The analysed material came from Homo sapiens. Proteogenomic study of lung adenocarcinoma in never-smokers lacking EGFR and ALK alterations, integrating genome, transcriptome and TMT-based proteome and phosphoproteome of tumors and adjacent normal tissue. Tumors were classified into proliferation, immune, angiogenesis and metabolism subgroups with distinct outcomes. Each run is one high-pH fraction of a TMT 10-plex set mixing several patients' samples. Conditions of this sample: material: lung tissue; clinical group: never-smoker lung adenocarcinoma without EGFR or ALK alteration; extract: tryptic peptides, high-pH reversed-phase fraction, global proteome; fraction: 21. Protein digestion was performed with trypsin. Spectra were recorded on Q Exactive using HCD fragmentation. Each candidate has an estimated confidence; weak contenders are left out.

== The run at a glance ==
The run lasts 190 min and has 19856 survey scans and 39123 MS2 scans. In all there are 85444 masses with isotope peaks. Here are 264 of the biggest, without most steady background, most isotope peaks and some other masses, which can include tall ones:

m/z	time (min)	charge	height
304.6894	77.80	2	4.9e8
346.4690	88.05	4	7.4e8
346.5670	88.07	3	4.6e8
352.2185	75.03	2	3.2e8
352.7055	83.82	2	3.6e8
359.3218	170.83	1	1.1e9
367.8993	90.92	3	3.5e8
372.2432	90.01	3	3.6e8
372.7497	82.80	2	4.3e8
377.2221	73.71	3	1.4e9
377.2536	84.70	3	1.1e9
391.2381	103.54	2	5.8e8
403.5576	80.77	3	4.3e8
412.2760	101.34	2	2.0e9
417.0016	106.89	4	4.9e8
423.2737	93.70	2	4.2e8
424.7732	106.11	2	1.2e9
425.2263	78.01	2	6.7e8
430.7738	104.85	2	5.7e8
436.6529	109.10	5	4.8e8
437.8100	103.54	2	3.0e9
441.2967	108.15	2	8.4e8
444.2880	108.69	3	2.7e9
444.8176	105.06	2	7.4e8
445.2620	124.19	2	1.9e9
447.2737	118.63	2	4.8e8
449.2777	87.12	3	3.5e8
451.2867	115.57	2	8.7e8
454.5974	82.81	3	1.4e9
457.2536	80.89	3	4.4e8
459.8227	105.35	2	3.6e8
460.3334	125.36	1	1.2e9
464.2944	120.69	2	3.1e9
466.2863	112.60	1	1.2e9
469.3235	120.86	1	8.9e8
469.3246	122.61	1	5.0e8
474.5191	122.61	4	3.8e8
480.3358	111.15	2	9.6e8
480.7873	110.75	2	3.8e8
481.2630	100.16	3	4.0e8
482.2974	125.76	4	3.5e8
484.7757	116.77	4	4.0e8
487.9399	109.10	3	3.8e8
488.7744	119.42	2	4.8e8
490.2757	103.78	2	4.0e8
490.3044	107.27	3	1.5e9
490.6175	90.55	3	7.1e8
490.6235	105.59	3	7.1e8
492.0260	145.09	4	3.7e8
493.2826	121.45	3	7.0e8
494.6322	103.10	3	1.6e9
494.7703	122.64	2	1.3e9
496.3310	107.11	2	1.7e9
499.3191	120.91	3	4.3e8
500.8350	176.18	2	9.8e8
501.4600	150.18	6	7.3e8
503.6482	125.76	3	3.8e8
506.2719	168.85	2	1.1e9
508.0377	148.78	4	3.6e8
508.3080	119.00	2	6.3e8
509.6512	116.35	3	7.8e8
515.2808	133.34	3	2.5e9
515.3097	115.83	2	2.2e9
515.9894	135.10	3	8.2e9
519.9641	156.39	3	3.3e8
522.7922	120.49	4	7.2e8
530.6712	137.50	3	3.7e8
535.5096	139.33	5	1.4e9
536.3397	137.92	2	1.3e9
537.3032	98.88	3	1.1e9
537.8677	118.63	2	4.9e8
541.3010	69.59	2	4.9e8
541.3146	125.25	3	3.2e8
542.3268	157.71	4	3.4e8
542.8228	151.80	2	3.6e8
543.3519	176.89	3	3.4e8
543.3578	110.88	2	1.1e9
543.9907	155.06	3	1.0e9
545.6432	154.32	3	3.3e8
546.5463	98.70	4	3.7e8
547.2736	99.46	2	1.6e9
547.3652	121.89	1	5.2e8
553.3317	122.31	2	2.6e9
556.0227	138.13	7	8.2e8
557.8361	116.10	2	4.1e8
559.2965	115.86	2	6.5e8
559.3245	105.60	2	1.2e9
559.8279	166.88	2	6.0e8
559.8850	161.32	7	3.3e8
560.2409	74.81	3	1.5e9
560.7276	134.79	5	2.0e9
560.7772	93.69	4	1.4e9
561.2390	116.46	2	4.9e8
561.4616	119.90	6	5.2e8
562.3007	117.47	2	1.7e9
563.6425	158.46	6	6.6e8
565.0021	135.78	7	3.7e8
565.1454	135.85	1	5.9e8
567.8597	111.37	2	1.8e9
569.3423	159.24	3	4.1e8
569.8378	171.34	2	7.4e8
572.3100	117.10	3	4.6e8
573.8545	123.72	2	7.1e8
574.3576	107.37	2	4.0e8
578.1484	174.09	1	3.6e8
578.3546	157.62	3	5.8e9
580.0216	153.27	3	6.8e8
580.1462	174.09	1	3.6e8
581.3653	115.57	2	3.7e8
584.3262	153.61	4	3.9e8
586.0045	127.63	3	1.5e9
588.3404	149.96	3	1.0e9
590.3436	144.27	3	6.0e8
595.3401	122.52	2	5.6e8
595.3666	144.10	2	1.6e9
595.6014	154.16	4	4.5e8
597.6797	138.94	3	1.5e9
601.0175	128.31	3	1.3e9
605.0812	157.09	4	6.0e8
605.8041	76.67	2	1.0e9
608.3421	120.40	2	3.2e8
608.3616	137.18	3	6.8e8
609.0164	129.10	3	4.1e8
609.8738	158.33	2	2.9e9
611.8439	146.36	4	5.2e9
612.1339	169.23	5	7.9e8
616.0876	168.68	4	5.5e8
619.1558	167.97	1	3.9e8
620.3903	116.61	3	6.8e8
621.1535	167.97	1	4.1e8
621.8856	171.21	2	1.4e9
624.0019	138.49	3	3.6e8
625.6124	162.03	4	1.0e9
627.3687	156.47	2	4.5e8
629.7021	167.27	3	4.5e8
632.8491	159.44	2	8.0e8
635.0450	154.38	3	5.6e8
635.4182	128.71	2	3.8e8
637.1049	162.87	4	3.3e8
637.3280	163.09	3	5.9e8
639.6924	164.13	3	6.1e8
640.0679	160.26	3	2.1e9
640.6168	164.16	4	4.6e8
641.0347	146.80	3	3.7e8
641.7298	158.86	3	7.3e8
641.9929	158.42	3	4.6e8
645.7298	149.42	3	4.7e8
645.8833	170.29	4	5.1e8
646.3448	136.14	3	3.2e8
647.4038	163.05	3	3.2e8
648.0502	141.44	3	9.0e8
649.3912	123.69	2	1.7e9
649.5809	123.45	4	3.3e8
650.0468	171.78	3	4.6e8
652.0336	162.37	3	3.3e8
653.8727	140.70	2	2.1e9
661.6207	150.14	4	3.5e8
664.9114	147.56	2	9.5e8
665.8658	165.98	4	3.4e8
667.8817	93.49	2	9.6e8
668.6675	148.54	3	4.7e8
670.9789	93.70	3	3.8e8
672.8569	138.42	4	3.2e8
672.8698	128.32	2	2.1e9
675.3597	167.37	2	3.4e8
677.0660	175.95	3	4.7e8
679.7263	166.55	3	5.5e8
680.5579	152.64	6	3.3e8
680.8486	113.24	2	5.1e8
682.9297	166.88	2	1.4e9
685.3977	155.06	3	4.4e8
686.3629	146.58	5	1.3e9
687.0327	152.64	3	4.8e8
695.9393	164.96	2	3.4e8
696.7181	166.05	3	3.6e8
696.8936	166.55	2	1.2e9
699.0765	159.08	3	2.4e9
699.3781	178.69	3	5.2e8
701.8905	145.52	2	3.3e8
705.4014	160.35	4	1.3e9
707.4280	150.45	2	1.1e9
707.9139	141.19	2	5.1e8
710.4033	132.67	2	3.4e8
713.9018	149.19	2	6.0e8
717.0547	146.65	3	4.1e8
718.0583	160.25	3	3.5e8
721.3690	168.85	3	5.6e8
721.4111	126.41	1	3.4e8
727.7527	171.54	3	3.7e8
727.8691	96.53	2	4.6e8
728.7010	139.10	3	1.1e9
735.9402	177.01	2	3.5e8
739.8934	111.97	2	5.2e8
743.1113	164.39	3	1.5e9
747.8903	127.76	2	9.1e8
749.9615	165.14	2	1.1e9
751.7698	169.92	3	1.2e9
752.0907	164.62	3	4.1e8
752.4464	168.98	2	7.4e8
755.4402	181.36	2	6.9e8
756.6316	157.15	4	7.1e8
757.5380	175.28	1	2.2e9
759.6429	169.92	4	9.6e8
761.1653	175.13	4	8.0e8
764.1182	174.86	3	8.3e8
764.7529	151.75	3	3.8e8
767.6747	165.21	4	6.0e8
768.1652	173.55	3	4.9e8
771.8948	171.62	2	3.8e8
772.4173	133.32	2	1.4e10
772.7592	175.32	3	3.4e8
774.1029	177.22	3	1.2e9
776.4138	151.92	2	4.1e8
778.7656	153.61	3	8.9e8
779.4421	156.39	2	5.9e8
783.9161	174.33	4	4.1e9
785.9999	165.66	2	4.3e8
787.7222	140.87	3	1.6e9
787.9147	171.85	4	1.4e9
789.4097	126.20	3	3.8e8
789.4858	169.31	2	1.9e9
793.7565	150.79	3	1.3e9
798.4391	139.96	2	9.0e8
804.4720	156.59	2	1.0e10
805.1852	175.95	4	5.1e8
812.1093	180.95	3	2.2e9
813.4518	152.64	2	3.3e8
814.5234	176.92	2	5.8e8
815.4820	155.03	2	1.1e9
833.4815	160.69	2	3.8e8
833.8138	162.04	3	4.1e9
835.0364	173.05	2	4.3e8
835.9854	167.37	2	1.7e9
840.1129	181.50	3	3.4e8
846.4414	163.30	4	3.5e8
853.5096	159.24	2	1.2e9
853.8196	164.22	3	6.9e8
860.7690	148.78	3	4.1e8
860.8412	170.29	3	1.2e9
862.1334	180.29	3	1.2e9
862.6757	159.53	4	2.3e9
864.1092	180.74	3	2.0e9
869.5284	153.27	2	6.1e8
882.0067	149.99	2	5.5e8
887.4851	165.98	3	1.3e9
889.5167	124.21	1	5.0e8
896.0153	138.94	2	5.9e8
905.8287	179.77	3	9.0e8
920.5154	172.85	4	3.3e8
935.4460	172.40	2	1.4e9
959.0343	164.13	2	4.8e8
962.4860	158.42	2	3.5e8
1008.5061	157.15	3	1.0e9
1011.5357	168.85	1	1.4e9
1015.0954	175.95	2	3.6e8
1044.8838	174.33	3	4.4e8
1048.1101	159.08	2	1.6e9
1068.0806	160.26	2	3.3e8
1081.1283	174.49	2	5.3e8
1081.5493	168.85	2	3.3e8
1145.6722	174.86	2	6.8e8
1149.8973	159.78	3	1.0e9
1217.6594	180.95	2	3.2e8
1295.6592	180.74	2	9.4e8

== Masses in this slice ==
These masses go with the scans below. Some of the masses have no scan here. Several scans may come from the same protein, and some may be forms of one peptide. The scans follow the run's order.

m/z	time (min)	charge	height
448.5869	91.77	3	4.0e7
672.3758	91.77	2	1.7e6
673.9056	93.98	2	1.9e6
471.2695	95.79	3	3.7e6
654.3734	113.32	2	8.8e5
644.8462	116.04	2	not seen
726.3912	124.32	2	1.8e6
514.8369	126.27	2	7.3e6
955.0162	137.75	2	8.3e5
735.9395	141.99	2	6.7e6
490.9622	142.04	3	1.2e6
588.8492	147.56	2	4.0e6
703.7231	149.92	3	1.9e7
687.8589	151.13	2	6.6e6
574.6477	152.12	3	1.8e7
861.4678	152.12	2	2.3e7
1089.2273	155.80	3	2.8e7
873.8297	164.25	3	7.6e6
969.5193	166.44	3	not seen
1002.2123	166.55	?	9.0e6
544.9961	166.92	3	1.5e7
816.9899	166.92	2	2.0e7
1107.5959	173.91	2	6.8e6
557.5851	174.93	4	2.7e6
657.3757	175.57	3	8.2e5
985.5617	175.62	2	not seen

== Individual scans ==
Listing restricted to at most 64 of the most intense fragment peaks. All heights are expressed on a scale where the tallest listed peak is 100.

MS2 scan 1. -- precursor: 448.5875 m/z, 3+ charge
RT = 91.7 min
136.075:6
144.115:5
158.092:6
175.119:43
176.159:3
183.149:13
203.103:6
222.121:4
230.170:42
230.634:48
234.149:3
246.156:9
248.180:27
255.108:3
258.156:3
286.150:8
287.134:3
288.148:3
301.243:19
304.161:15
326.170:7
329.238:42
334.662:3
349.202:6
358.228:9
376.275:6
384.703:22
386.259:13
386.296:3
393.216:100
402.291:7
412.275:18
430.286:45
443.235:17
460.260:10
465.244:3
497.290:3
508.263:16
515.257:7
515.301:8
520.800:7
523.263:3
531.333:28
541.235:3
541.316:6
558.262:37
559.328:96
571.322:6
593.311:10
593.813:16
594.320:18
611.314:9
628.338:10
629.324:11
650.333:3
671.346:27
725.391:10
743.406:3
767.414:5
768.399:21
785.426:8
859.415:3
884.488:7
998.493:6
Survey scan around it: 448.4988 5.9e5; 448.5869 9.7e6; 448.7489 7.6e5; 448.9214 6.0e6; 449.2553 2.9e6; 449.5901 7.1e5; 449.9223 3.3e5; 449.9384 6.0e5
Sequence: (tmt)-VTEPLDRER
Match confidence: 99%
Competing matches: n/a
From: Cadherin-1 (CDH1, P12830)
Annotation:
mz,ion
175.119,y1
304.161,y2
460.260,y3
230.634,y3++
288.148,y4++
785.426,y6
393.216,y6++
508.263,y8++
329.238,b1
430.286,b2
559.328,b3
884.488,b6
520.800,b7++
158.092,y1-NH3
286.150,y2-H2O
287.134,y2-NH3
443.235,y3-NH3
222.121,y3-NH3++
558.262,y4-NH3
671.346,y5-NH3
767.414,y6-H2O
768.399,y6-NH3
384.703,y6-NH3++
998.493,y8-NH3
412.275,b2-H2O
541.316,b3-H2O
301.243,a1
402.291,a2
531.333,a3
326.170,int(PLD)
611.314,int(PLDRE)
230.170,whole tag

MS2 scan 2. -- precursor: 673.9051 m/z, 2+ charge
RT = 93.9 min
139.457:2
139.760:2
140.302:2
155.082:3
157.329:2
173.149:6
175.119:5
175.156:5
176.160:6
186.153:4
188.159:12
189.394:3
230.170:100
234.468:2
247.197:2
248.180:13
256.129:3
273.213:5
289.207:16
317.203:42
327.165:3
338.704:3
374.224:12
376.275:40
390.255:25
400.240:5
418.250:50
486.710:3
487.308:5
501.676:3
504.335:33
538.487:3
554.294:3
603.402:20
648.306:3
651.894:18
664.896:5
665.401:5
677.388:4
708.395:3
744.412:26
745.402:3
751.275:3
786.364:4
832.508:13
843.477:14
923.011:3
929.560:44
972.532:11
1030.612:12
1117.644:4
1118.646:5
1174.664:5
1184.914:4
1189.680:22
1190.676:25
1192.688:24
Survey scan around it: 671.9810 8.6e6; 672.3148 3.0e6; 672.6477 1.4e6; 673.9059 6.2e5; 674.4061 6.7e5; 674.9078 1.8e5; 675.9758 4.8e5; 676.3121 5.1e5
Sequence: (tmt)-STPGTAVQK(tmt)
Match confidence: 99%
Competing matches: n/a
From: Serine/threonine-protein phosphatase 6 regulatory ankyrin repeat subunit B (ANKRD44, Q8N8A2)
Annotation:
mz,ion
376.275,y1
504.335,y2
603.402,y3
832.508,y6
929.560,y7
1030.612,y8
317.203,b1
418.250,b2
744.412,b6
843.477,b7
400.240,b2-H2O
289.207,a1
390.255,a2
487.308,a3
664.896,precursor-H2O++
155.082,int(PG)
256.129,int(TPG)
327.165,int(PGTA)
554.294,int(PGTAVQ)
230.170,whole tag
665.401,precursor-H2O++ 13C

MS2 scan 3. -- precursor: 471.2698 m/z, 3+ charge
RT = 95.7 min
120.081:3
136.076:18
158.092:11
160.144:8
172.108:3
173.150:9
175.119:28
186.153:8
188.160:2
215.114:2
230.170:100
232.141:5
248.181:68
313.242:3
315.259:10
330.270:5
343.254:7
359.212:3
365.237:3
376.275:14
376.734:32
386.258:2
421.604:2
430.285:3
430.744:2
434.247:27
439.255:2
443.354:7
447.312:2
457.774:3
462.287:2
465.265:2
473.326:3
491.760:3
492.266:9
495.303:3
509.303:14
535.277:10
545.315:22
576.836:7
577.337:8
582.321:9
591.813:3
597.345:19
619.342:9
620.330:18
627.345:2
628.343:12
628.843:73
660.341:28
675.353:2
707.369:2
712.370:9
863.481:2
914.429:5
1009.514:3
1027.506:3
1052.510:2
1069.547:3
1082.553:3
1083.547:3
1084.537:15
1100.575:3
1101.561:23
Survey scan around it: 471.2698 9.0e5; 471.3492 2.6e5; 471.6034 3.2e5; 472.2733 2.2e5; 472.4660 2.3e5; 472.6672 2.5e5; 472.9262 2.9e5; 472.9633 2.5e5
Sequence: (tmt)-ISDDK(tmt)YGR
Match confidence: 99%
Competing matches: n/a
From: Coatomer subunit delta (ARCN1, P48444)
Annotation:
mz,ion
175.119,y1
232.141,y2
376.734,y4++
434.247,y5++
491.760,y6++
1069.547,y7
535.277,y7++
343.254,b1
430.285,b2
545.315,b3
660.341,b4
509.303,b5++
619.342,b7++
158.092,y1-NH3
215.114,y2-NH3
582.321,b6-NH3++
315.259,a1
465.265,precursor-H2O+++
675.353,int(SDDK(tmt))
136.076,Imm-Y
230.170,whole tag

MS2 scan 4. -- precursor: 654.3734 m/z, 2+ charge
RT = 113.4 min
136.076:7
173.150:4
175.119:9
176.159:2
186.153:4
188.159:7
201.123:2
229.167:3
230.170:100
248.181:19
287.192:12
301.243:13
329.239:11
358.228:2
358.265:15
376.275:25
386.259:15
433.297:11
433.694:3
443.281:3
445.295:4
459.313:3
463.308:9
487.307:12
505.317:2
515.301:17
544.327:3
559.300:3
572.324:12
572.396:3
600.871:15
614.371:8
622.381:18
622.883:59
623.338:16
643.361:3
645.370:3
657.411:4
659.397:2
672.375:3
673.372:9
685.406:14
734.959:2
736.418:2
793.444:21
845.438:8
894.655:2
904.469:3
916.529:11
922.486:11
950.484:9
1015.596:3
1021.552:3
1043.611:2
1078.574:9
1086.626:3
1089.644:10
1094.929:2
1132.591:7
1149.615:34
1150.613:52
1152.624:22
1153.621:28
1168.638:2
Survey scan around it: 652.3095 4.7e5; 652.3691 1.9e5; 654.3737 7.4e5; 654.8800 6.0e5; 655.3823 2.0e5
Sequence: (tmt)-GVEGLC(cam)SK(tmt)
Match confidence: 99%
Competing matches: n/a
From: Zinc finger FYVE domain-containing protein 16 (ZFYVE16, Q7Z3T8)
Annotation:
mz,ion
376.275,y1
463.308,y2
623.338,y3
736.418,y4
793.444,y5
922.486,y6
1021.552,y7
287.192,b1
386.259,b2
515.301,b3
572.324,b4
685.406,b5
845.438,b6
445.295,y2-H2O
904.469,y6-H2O
358.265,a2
487.307,a3
544.327,a4
657.411,a5
645.370,precursor-H2O++
230.170,whole tag

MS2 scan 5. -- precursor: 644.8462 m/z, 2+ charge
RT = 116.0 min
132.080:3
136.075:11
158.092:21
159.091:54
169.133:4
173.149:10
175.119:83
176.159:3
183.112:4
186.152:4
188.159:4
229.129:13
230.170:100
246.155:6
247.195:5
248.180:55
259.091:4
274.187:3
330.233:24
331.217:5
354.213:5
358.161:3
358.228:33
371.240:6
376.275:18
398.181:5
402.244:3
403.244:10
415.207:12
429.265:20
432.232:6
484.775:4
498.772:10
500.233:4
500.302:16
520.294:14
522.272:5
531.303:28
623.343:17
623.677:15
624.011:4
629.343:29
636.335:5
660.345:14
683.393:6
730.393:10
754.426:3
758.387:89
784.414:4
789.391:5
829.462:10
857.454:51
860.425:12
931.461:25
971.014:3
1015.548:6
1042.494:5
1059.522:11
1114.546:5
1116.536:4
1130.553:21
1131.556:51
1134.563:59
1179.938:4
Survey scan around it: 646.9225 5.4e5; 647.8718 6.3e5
Sequence: (tmt)-QAAEEVWAR
Match confidence: 99%
Competing matches: n/a
From: Transmembrane protein 209 (TMEM209, Q96SK2)
Annotation:
mz,ion
175.119,y1
246.155,y2
432.232,y3
531.303,y4
660.345,y5
789.391,y6
860.425,y7
931.461,y8
358.228,b1
429.265,b2
500.302,b3
629.343,b4
758.387,b5
857.454,b6
158.092,y1-NH3
229.129,y2-NH3
415.207,y3-NH3
330.233,a1
730.393,a5
829.462,a6
636.335,precursor-NH3++
259.091,int(EE)
358.161,int(EEV)
159.091,Imm-W
230.170,whole tag

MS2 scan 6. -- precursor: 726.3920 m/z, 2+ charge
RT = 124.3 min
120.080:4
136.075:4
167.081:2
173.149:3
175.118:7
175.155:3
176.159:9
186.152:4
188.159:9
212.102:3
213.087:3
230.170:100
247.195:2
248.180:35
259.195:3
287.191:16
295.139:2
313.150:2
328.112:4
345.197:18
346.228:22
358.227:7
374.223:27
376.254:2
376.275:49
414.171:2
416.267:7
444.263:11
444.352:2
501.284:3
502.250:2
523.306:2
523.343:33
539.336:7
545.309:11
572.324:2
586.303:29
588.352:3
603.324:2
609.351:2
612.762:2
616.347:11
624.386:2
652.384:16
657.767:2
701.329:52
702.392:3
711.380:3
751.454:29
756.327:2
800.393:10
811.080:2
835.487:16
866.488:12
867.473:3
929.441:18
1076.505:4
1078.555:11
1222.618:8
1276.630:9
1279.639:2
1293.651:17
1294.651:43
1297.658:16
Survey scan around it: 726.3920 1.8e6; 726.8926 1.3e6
Sequence: (tmt)-GSPDDVEFK(tmt)
Match confidence: 99%
Competing matches: n/a
From: Tyrosine-protein phosphatase non-receptor type substrate 1 (SIRPA, P78324) (or a close relative)
Annotation:
mz,ion
376.275,y1
523.343,y2
652.384,y3
751.454,y4
866.488,y5
1078.555,y7
287.191,b1
374.223,b2
586.303,b4
701.329,b5
800.393,b6
929.441,b7
1076.505,b8
259.195,a1
346.228,a2
213.087,int(PD)
328.112,int(PDD)
120.080,Imm-F
230.170,whole tag

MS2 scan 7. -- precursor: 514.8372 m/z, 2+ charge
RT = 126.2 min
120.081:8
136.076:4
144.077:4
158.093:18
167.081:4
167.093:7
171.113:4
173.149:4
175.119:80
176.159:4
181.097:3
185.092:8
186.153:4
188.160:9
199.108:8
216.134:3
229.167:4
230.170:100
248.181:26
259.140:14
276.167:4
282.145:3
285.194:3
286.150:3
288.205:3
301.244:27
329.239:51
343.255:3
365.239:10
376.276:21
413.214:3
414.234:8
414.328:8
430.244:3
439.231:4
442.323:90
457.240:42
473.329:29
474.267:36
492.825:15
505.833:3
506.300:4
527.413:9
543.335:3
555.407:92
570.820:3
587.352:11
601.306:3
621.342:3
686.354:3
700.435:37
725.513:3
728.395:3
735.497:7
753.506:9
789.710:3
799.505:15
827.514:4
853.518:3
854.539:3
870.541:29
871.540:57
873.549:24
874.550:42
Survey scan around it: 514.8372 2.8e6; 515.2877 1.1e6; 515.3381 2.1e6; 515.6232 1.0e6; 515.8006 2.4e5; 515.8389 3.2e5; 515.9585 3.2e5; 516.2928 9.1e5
Sequence: (tmt)-VLIPTTR
Match confidence: 90%
Competing matches: n/a
From: FYVE and coiled-coil domain-containing protein 1 (FYCO1, Q9BQS8)
Annotation:
mz,ion
175.119,y1
276.167,y2
474.267,y4
587.352,y5
700.435,y6
329.239,b1
442.323,b2
555.407,b3
753.506,b5
158.093,y1-NH3
259.140,y2-NH3
457.240,y4-NH3
735.497,b5-H2O
301.244,a1
414.328,a2
527.413,a3
725.513,a5
505.833,precursor-H2O++
171.113,int(PT-CO)
181.097,int(PT-H2O)
199.108,int(PT)
230.170,whole tag

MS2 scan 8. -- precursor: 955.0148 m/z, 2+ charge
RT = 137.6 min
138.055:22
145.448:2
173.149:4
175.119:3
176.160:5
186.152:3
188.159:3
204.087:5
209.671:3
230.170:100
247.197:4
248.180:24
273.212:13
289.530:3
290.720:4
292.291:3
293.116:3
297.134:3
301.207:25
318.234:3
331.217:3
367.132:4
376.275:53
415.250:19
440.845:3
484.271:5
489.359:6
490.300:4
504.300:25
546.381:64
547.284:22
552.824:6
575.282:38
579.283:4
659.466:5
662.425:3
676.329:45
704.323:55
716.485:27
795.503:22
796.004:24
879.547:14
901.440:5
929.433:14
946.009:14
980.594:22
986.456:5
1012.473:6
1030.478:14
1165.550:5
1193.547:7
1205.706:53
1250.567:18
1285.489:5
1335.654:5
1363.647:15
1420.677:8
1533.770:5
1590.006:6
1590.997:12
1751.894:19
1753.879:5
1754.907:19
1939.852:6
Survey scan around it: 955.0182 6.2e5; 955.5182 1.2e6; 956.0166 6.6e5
Sequence: (tmt)-ANC(cam)EPQTYGIGLK(tmt)
Match confidence: 99%
Competing matches: n/a
From: Electron transfer flavoprotein-ubiquinone oxidoreductase, mitochondrial (ETFDH, Q16134)
Annotation:
mz,ion
376.275,y1
489.359,y2
546.381,y3
659.466,y4
716.485,y5
879.547,y6
980.594,y7
1205.706,y9
301.207,b1
415.250,b2
575.282,b3
704.323,b4
929.433,b6
1030.478,b7
1193.547,b8
1250.567,b9
1363.647,b10
1420.677,b11
1533.770,b12
1012.473,b7-H2O
273.212,a1
547.284,a3
676.329,a4
901.440,a6
1165.550,a8
1335.654,a10
946.009,precursor-H2O++
230.170,whole tag

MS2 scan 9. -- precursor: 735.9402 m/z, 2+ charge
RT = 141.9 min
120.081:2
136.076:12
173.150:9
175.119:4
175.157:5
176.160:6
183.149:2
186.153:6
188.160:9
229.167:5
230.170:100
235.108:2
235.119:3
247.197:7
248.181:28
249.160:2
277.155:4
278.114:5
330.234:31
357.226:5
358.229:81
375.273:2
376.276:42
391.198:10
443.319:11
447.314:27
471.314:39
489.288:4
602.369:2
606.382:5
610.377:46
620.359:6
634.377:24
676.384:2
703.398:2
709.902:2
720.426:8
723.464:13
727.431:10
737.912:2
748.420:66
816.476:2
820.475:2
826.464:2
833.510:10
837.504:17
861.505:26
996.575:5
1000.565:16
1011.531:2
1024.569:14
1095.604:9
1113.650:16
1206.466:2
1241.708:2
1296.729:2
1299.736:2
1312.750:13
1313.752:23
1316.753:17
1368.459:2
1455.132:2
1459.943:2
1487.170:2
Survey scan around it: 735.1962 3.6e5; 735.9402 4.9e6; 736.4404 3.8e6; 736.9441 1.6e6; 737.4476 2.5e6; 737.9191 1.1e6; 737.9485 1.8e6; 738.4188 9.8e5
Sequence: (tmt)-QLYNIYAK(tmt)
Match confidence: 99%
Competing matches: n/a
From: ATP-dependent Clp protease proteolytic subunit, mitochondrial (CLPP, Q16740)
Annotation:
mz,ion
376.276,y1
447.314,y2
610.377,y3
723.464,y4
837.504,y5
1000.565,y6
1113.650,y7
358.229,b1
471.314,b2
634.377,b3
748.420,b4
861.505,b5
1024.569,b6
1095.604,b7
820.475,y5-NH3
330.234,a1
443.319,a2
606.382,a3
720.426,a4
833.510,a5
996.575,a6
727.431,precursor-NH3++
235.108,int(YA)
249.160,int(LY-CO)
277.155,int(LY)
278.114,int(YN)
391.198,int(LYN)
136.076,Imm-Y
230.170,whole tag

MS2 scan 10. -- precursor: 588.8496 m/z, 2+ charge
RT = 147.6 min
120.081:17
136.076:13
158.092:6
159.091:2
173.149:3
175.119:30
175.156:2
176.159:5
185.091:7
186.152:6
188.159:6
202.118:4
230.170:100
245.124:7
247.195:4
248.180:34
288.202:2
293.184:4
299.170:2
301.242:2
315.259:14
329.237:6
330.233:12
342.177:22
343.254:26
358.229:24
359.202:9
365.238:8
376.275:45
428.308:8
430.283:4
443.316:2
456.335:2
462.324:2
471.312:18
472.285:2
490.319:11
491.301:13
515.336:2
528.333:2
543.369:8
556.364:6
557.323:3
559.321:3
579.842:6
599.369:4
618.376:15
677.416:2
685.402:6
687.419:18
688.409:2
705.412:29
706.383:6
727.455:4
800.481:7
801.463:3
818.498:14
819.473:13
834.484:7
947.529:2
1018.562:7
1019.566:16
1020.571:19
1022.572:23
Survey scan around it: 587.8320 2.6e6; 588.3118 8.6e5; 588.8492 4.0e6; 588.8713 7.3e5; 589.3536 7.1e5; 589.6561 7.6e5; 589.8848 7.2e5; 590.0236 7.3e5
Sequence: (tmt)-QLFSLPSR
Match confidence: 99%
Competing matches: n/a
From: Zinc finger FYVE domain-containing protein 16 (ZFYVE16, Q7Z3T8)
Annotation:
mz,ion
175.119,y1
359.202,y3
472.285,y4
559.321,y5
706.383,y6
819.473,y7
358.229,b1
471.312,b2
618.376,b3
705.412,b4
818.498,b5
158.092,y1-NH3
245.124,y2-NH3
342.177,y3-NH3
800.481,b5-H2O
801.463,b5-NH3
330.233,a1
443.316,a2
677.416,a4
579.842,precursor-H2O++
120.081,Imm-F
230.170,whole tag

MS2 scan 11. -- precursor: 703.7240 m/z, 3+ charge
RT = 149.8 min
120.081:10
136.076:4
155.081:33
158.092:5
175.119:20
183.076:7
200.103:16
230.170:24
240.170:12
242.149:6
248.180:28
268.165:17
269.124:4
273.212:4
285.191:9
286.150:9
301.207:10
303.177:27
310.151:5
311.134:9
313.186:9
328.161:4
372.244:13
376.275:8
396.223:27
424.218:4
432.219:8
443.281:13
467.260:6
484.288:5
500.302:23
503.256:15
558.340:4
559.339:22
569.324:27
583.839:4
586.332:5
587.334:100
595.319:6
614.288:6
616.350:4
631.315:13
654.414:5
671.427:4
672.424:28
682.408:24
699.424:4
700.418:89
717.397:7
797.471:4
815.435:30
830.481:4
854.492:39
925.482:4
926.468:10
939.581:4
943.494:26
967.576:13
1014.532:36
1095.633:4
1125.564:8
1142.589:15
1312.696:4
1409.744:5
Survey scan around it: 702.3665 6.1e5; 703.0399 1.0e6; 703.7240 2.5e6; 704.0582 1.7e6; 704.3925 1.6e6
Sequence: (tmt)-AAAGSLPGLQAQLAQAEQR
Match confidence: 99%
Competing matches: n/a
From: FYVE and coiled-coil domain-containing protein 1 (FYCO1, Q9BQS8)
Annotation:
mz,ion
175.119,y1
303.177,y2
432.219,y3
503.256,y4
631.315,y5
815.435,y7
943.494,y8
1014.532,y9
1142.589,y10
1312.696,y12
1409.744,y13
301.207,b1
372.244,b2
443.281,b3
500.302,b4
587.334,b5
700.418,b6
797.471,b7
854.492,b8
967.576,b9
1095.633,b10
158.092,y1-NH3
286.150,y2-NH3
614.288,y5-NH3
925.482,y8-H2O
926.468,y8-NH3
1125.564,y10-NH3
569.324,b5-H2O
682.408,b6-H2O
273.212,a1
559.339,a5
672.424,a6
939.581,a9
155.081,int(PG)
200.103,int(QA)
242.149,int(LQ)
268.165,int(LPG)
313.186,int(LQA)
328.161,int(QAQ)
396.223,int(PGLQ)
467.260,int(PGLQA)
595.319,int(PGLQAQ)
230.170,whole tag

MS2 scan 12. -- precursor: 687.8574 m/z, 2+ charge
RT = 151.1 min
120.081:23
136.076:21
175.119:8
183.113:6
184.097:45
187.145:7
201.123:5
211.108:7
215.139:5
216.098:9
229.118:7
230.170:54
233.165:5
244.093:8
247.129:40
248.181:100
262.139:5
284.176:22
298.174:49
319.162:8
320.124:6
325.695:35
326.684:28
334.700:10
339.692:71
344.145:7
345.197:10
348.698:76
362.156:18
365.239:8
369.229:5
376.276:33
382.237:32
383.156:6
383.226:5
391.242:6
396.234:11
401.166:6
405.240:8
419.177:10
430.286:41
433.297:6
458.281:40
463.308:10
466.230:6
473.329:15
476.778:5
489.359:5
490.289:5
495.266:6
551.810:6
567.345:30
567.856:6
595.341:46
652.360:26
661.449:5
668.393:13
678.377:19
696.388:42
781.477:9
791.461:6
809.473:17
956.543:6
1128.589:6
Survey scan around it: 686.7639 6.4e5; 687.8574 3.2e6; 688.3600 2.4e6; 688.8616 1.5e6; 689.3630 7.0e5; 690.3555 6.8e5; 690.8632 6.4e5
Sequence: none found

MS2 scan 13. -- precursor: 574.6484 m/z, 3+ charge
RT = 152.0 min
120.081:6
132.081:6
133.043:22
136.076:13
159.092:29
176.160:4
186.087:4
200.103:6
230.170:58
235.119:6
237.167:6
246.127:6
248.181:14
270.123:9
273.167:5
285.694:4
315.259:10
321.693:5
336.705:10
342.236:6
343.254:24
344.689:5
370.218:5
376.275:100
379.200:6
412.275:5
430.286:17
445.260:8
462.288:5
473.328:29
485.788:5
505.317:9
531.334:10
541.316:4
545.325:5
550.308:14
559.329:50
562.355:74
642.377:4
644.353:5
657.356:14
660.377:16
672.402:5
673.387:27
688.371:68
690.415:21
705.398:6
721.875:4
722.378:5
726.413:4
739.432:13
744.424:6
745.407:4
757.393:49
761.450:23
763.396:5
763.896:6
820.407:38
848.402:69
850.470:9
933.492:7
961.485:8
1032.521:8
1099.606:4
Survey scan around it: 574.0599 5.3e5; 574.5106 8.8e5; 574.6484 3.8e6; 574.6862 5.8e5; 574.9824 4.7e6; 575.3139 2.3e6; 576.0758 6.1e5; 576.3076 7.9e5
Sequence: (tmt)-ISEEC(cam)IAQWK(tmt)
Match confidence: 99%
Competing matches: n/a
From: Tyrosine--tRNA ligase, cytoplasmic (YARS1, P54577)
Annotation:
mz,ion
376.275,y1
562.355,y2
690.415,y3
761.450,y4
343.254,b1
430.286,b2
559.329,b3
688.371,b4
848.402,b5
961.485,b6
1032.521,b7
545.325,y2-NH3
273.167,y2-NH3++
672.402,y3-H2O
673.387,y3-NH3
744.424,y4-NH3
412.275,b2-H2O
541.316,b3-H2O
315.259,a1
531.334,a3
660.377,a4
820.407,a5
933.492,a6
200.103,int(AQ)
133.043,Imm-C(cam)
159.092,Imm-W
230.170,whole tag

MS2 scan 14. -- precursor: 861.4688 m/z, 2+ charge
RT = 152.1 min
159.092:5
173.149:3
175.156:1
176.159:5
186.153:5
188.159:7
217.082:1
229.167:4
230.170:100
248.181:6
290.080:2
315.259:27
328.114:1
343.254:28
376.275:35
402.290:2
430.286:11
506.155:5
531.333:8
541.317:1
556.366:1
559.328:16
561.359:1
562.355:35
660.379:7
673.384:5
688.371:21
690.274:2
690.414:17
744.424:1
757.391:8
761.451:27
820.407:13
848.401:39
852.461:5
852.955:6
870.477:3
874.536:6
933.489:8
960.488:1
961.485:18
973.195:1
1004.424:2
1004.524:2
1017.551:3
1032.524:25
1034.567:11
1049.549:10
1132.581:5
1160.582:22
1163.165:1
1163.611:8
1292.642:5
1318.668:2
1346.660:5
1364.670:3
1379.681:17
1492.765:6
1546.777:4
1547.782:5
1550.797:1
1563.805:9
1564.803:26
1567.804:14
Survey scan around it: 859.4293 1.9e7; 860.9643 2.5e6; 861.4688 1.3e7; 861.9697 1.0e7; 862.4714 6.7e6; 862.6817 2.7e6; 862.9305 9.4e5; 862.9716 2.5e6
The same neutral mass as scan 13, at another charge and at about the same time. Recurring here: scan 13's b4, b5, b6, b7, y1, y2, y3 and y4.
Sequence: (tmt)-ISEEC(cam)IAQWK(tmt)
Match confidence: 99%
Competing matches: n/a
From: Tyrosine--tRNA ligase, cytoplasmic (YARS1, P54577)
Annotation:
mz,ion
376.275,y1
562.355,y2
690.414,y3
761.451,y4
874.536,y5
1034.567,y6
1163.611,y7
1292.642,y8
1379.681,y9
343.254,b1
430.286,b2
559.328,b3
688.371,b4
848.401,b5
961.485,b6
1032.524,b7
1160.582,b8
1346.660,b9
673.384,y3-NH3
744.424,y4-NH3
541.317,b3-H2O
315.259,a1
402.290,a2
531.333,a3
660.379,a4
820.407,a5
933.489,a6
1004.524,a7
1132.581,a8
1318.668,a9
852.461,precursor-H2O++
852.955,precursor-NH3++
217.082,int(SE)
290.080,int(EC(cam))
506.155,int(SEEC(cam))
159.092,Imm-W
230.170,whole tag

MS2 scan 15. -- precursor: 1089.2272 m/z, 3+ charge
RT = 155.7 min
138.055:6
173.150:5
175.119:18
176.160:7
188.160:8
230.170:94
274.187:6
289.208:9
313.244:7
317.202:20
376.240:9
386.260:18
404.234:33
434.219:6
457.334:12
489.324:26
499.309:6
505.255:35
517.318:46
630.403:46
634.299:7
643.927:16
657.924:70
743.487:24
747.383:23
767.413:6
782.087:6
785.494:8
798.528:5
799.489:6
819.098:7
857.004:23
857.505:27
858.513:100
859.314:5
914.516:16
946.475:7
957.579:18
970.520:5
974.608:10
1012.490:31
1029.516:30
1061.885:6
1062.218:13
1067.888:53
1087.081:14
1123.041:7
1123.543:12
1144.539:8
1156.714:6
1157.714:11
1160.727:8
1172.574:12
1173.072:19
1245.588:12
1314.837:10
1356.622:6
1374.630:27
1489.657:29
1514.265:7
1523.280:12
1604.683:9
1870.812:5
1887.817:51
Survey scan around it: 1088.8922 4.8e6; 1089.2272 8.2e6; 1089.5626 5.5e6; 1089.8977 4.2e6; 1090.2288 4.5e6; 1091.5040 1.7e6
Sequence: (tmt)-SSILLDVK(tmt)PWDDETDM(ox)AQLEAC(cam)VR
Match confidence: 90%
Competing matches: n/a
From: Elongation factor 1-delta (EEF1D, P29692)
Annotation:
mz,ion
175.119,y1
274.187,y2
434.219,y3
505.255,y4
634.299,y5
747.383,y6
946.475,y8
317.202,b1
404.234,b2
517.318,b3
630.403,b4
743.487,b5
858.513,b6
957.579,b7
1314.837,b8
657.924,b8++
799.489,b10++
857.004,b11++
914.516,b12++
1087.081,b15++
1029.516,y9-CH4SO
1144.539,y10-CH4SO
1245.588,y11-CH4SO
1374.630,y12-CH4SO
1489.657,y13-CH4SO
1604.683,y14-CH4SO
1887.817,y16-CH4SO
499.309,b3-H2O
970.520,b13-NH3++
289.208,a1
376.240,a2
489.324,a3
1067.888,precursor-CH4SO+++
457.334,int(VK(tmt))
230.170,whole tag
857.505,b11++ 13C

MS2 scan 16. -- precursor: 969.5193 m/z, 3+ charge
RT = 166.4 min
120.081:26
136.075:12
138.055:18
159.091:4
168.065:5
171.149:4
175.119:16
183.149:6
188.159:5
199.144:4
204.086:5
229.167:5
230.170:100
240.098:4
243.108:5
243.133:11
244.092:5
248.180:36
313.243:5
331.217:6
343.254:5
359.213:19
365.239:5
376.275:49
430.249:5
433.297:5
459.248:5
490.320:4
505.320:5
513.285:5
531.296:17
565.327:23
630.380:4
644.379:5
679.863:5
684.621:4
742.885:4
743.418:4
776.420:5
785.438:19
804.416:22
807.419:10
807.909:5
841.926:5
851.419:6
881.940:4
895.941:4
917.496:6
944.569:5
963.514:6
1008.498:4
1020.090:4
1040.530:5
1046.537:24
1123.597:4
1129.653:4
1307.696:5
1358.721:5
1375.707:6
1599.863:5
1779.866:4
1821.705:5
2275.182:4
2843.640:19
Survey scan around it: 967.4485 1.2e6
Sequence: (tmt)-EATLC(cam)LEFLLQNDANPSIRDK(tmt) as its M+1 isotope
Match confidence: 98%
Competing matches: n/a
From: Serine/threonine-protein phosphatase 6 regulatory ankyrin repeat subunit B (ANKRD44, Q8N8A2)
Annotation:
mz,ion
376.275,y1
944.569,y6
1129.653,y8
565.327,y8++
1358.721,y10
679.863,y10++
1599.863,y12
359.213,b1
430.249,b2
531.296,b3
644.379,b4
804.416,b5
917.496,b6
1046.537,b7
630.380,y3-NH3
513.285,b3-H2O
331.217,a1
776.420,a5
963.514,precursor-NH3+++
120.081,Imm-F
230.170,whole tag

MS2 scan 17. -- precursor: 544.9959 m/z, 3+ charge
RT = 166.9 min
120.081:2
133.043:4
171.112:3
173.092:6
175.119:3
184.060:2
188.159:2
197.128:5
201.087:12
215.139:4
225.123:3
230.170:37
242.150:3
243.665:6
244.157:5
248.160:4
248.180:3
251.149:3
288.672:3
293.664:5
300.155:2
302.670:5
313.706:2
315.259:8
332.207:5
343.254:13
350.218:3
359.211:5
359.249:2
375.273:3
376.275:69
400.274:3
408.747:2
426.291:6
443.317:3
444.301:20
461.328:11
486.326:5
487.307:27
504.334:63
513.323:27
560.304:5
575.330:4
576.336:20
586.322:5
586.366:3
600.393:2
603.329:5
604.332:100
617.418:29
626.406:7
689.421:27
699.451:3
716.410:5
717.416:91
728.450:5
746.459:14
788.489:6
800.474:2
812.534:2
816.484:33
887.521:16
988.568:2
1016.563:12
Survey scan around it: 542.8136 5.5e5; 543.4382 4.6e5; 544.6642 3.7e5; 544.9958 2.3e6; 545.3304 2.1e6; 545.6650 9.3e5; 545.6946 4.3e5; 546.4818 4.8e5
Sequence: (tmt)-LTC(cam)LVAELQK(tmt)
Match confidence: 99%
Competing matches: n/a
From: FYVE and coiled-coil domain-containing protein 1 (FYCO1, Q9BQS8)
Annotation:
mz,ion
376.275,y1
504.334,y2
617.418,y3
746.459,y4
343.254,b1
444.301,b2
604.332,b3
717.416,b4
816.484,b5
887.521,b6
1016.563,b7
359.249,y1-NH3
486.326,y2-H2O
487.307,y2-NH3
244.157,y2-NH3++
600.393,y3-NH3
728.450,y4-H2O
800.474,y5-NH3
426.291,b2-H2O
586.322,b3-H2O
315.259,a1
576.336,a3
689.421,a4
788.489,a5
988.568,a7
171.112,int(VA)
173.092,int(AE-CO)
201.087,int(AE)
242.150,int(LQ)
300.155,int(VAE)
133.043,Imm-C(cam)
230.170,whole tag

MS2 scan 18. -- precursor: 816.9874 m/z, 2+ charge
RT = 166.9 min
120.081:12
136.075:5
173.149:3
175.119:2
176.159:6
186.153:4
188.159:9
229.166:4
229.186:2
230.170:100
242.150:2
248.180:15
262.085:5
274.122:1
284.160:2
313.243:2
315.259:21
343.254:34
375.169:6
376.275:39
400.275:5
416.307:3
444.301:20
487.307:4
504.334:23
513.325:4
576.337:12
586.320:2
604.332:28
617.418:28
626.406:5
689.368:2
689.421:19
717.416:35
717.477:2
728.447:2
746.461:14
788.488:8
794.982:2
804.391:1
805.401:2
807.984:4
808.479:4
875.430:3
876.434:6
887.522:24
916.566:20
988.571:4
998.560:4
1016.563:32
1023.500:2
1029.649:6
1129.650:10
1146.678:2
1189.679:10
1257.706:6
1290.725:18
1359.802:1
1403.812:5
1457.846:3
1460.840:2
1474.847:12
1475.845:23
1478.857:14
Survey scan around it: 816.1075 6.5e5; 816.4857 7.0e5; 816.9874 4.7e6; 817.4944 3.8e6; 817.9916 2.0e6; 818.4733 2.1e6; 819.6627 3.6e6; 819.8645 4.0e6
Same neutral mass as scan 17, at another charge and at about the same time. Recurring here: that scan's b3, b4, b6, b7, y1, y2, y3 and y4.
Sequence: (tmt)-LTC(cam)LVAELQK(tmt)
Match confidence: 99%
Competing matches: n/a
From: FYVE and coiled-coil domain-containing protein 1 (FYCO1, Q9BQS8)
Annotation:
mz,ion
376.275,y1
504.334,y2
617.418,y3
746.461,y4
916.566,y6
1029.649,y7
1189.679,y8
1290.725,y9
343.254,b1
444.301,b2
604.332,b3
717.416,b4
887.522,b6
1016.563,b7
1129.650,b8
1257.706,b9
487.307,y2-NH3
728.447,y4-H2O
586.320,b3-H2O
998.560,b7-H2O
315.259,a1
416.307,a2
576.337,a3
689.421,a4
988.571,a7
807.984,precursor-H2O++
808.479,precursor-NH3++
242.150,int(LQ)
262.085,int(TC(cam))
274.122,int(C(cam)L)
375.169,int(TC(cam)L)
230.170,whole tag

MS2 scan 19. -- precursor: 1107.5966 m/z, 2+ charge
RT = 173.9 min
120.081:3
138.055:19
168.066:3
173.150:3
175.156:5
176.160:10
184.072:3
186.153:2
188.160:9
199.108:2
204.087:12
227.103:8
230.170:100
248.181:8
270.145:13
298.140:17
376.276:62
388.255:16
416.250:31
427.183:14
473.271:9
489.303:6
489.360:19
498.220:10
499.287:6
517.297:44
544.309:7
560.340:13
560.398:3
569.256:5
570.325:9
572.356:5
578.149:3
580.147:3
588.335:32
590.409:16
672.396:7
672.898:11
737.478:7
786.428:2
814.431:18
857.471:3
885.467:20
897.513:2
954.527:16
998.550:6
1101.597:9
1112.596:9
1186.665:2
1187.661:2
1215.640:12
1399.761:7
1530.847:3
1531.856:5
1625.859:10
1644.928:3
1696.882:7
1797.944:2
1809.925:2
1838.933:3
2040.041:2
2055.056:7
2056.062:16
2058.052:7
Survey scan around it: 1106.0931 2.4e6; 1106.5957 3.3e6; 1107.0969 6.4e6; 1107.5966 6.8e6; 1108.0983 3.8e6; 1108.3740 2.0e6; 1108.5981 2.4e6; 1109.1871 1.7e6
Sequence: (tmt)-WTAPEAINFGC(cam)FTIK(tmt) as its M+1 isotope
Match confidence: 99%
Competing matches: n/a
From: Tyrosine-protein kinase Lyn (LYN, P07948)
Annotation:
mz,ion
376.276,y1
489.360,y2
590.409,y3
737.478,y4
897.513,y5
954.527,y6
1101.597,y7
1215.640,y8
1399.761,y10
1625.859,y12
1696.882,y13
1797.944,y14
416.250,b1
517.297,b2
588.335,b3
814.431,b5
885.467,b6
998.550,b7
1112.596,b8
499.287,b2-H2O
570.325,b3-H2O
388.255,a1
489.303,a2
560.340,a3
857.471,a6
199.108,int(PE-CO)
227.103,int(PE)
270.145,int(TAP)
298.140,int(APE)
120.081,Imm-F
230.170,whole tag

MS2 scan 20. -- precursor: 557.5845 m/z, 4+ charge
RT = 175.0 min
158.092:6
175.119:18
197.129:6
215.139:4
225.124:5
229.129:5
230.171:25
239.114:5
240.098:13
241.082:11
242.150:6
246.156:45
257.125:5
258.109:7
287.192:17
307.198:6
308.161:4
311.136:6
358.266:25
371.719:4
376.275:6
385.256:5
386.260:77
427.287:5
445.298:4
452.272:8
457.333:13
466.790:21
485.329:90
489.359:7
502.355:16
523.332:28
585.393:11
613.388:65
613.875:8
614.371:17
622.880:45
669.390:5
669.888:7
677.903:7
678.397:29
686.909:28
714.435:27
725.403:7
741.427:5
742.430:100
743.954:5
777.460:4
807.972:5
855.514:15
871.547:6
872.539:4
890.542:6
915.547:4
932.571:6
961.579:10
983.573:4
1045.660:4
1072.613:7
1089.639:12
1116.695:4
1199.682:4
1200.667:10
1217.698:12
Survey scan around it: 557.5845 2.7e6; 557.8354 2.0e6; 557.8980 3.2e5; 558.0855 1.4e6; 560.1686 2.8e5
Sequence: (tmt)-GVVQELQQAISK(tmt)LEAR
Match confidence: 99%
Competing matches: n/a
From: Elongation factor 1-delta (EEF1D, P29692)
Annotation:
mz,ion
175.119,y1
246.156,y2
932.571,y6
466.790,y6++
1045.660,y7
523.332,y7++
1116.695,y8
622.880,y9++
686.909,y10++
807.972,y12++
287.192,b1
386.260,b2
485.329,b3
613.388,b4
742.430,b5
855.514,b6
983.573,b7
158.092,y1-NH3
229.129,y2-NH3
915.547,y6-NH3
613.875,y9-H2O++
614.371,y9-NH3++
677.903,y10-H2O++
678.397,y10-NH3++
725.403,b5-NH3
358.266,a2
457.333,a3
585.393,a4
714.435,a5
240.098,int(QE-H2O)
242.150,int(LQ)
257.125,int(QQ)
258.109,int(QE)
427.287,int(SK(tmt)-H2O)
445.298,int(SK(tmt))
230.171,whole tag

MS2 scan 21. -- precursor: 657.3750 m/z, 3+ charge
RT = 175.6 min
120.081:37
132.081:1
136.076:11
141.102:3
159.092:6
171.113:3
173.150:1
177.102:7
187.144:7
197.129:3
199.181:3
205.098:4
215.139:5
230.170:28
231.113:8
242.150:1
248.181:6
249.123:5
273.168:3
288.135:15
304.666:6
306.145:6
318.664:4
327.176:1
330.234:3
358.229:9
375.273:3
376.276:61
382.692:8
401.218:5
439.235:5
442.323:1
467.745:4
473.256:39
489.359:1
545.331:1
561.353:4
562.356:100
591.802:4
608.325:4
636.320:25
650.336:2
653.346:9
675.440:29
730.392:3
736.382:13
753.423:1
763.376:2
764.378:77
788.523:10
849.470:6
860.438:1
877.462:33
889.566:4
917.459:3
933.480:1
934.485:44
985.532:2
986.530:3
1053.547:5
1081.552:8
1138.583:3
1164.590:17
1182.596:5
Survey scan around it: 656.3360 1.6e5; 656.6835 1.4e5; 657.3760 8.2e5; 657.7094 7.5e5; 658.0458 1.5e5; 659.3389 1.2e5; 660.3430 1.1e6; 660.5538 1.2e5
Sequence: (tmt)-QDYQLGFTLIWK(tmt)
Match confidence: 99%
Competing matches: n/a
From: Aminoacyl tRNA synthase complex-interacting multifunctional protein 2 (AIMP2, Q13155)
Annotation:
mz,ion
376.276,y1
562.356,y2
675.440,y3
788.523,y4
889.566,y5
358.229,b1
473.256,b2
636.320,b3
764.378,b4
877.462,b5
934.485,b6
1081.552,b7
1182.596,b8
545.331,y2-NH3
273.168,y2-NH3++
860.438,b5-NH3
917.459,b6-NH3
1164.590,b8-H2O
330.234,a1
608.325,a3
736.382,a4
849.470,a5
171.113,int(LG)
177.102,int(GF-CO)
187.144,int(TL-CO)
197.129,int(TL-H2O)
205.098,int(GF)
215.139,int(TL)
231.113,int(FT-H2O)
242.150,int(QL)
249.123,int(FT)
288.135,int(GFT-H2O)
306.145,int(GFT)
120.081,Imm-F
136.076,Imm-Y
159.092,Imm-W
230.170,whole tag

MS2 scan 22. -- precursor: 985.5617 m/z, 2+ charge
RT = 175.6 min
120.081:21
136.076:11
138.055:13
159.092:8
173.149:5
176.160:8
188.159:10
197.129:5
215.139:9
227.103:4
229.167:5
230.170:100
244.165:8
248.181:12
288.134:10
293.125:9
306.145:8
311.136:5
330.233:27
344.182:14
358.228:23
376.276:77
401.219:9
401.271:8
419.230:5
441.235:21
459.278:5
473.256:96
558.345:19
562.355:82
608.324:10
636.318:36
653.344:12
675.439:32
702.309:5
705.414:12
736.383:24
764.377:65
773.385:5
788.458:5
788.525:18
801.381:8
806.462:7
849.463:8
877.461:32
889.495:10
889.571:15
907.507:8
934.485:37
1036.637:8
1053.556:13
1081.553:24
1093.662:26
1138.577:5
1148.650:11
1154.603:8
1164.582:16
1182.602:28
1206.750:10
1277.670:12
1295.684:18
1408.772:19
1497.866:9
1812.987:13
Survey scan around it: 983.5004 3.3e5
Same neutral mass as scan 21, in a different charge state and at about the same time. The peaks in common include scan 21's b6, b7, b8, y1, y2, y3, y4 and y5.
Sequence: (tmt)-QDYQLGFTLIWK(tmt)
Match confidence: 99%
Competing matches: n/a
From: Aminoacyl tRNA synthase complex-interacting multifunctional protein 2 (AIMP2, Q13155)
Annotation:
mz,ion
376.276,y1
562.355,y2
675.439,y3
788.525,y4
889.571,y5
1036.637,y6
1093.662,y7
1206.750,y8
1497.866,y10
358.228,b1
473.256,b2
636.318,b3
764.377,b4
877.461,b5
934.485,b6
1081.553,b7
1182.602,b8
1295.684,b9
1408.772,b10
1164.582,b8-H2O
1277.670,b9-H2O
330.233,a1
608.324,a3
736.383,a4
849.463,a5
1053.556,a7
1154.603,a8
197.129,int(TL-H2O)
215.139,int(TL)
288.134,int(GFT-H2O)
306.145,int(GFT)
419.230,int(LGFT)
120.081,Imm-F
136.076,Imm-Y
159.092,Imm-W
230.170,whole tag

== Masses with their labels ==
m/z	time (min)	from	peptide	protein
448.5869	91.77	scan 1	(tmt)-VTEPLDRER	CDH1
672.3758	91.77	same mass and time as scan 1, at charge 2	(tmt)-VTEPLDRER	CDH1
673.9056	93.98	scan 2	(tmt)-STPGTAVQK(tmt)	ANKRD44
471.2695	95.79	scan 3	(tmt)-ISDDK(tmt)YGR	ARCN1
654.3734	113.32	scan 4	(tmt)-GVEGLC(cam)SK(tmt)	ZFYVE16
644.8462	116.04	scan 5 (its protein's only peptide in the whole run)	(tmt)-QAAEEVWAR	TMEM209 (rests on one peptide)
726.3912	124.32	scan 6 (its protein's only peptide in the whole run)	(tmt)-GSPDDVEFK(tmt)	SIRPA (or a close relative) (rests on one peptide)
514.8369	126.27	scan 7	(tmt)-VLIPTTR	FYCO1
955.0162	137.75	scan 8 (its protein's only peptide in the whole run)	(tmt)-ANC(cam)EPQTYGIGLK(tmt)	ETFDH (rests on one peptide)
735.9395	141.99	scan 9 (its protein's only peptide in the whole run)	(tmt)-QLYNIYAK(tmt)	CLPP (rests on one peptide)
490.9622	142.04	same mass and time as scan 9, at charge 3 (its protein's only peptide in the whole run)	(tmt)-QLYNIYAK(tmt)	CLPP (rests on one peptide)
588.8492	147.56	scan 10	(tmt)-QLFSLPSR	ZFYVE16
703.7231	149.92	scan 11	(tmt)-AAAGSLPGLQAQLAQAEQR	FYCO1
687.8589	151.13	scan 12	unassigned	-
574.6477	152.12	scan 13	(tmt)-ISEEC(cam)IAQWK(tmt)	YARS1
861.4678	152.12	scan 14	(tmt)-ISEEC(cam)IAQWK(tmt)	YARS1
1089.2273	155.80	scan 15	(tmt)-SSILLDVK(tmt)PWDDETDM(ox)AQLEAC(cam)VR	EEF1D
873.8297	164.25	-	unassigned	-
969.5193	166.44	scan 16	(tmt)-EATLC(cam)LEFLLQNDANPSIRDK(tmt) as its M+1 isotope	ANKRD44
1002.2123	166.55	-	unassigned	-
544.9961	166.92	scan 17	(tmt)-LTC(cam)LVAELQK(tmt)	FYCO1
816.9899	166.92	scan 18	(tmt)-LTC(cam)LVAELQK(tmt)	FYCO1
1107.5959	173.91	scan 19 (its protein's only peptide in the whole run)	(tmt)-WTAPEAINFGC(cam)FTIK(tmt) as its M+1 isotope	LYN (rests on one peptide)
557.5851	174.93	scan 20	(tmt)-GVVQELQQAISK(tmt)LEAR	EEF1D
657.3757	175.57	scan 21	(tmt)-QDYQLGFTLIWK(tmt)	AIMP2
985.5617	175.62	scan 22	(tmt)-QDYQLGFTLIWK(tmt)	AIMP2

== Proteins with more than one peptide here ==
- Scans 2 and 16: 2 peptides of Serine/threonine-protein phosphatase 6 regulatory ankyrin repeat subunit B (ANKRD44, Q8N8A2). These scans cover residues 510-530 and 983-991 of its 993 residues.
- Scans 4 and 10: 2 peptides of Zinc finger FYVE domain-containing protein 16 (ZFYVE16, Q7Z3T8). These scans cover residues 651-658 and 858-865 of its 1539 residues.
- Scans 7, 11, 17 and 18: 3 peptides of FYVE and coiled-coil domain-containing protein 1 (FYCO1, Q9BQS8). These scans cover residues 291-300, 970-988 and 1418-1424 of its 1478 residues.
- Scans 15 and 20: 2 peptides of Elongation factor 1-delta (EEF1D, P29692). These scans cover residues 96-111 and 196-219 of its 281 residues.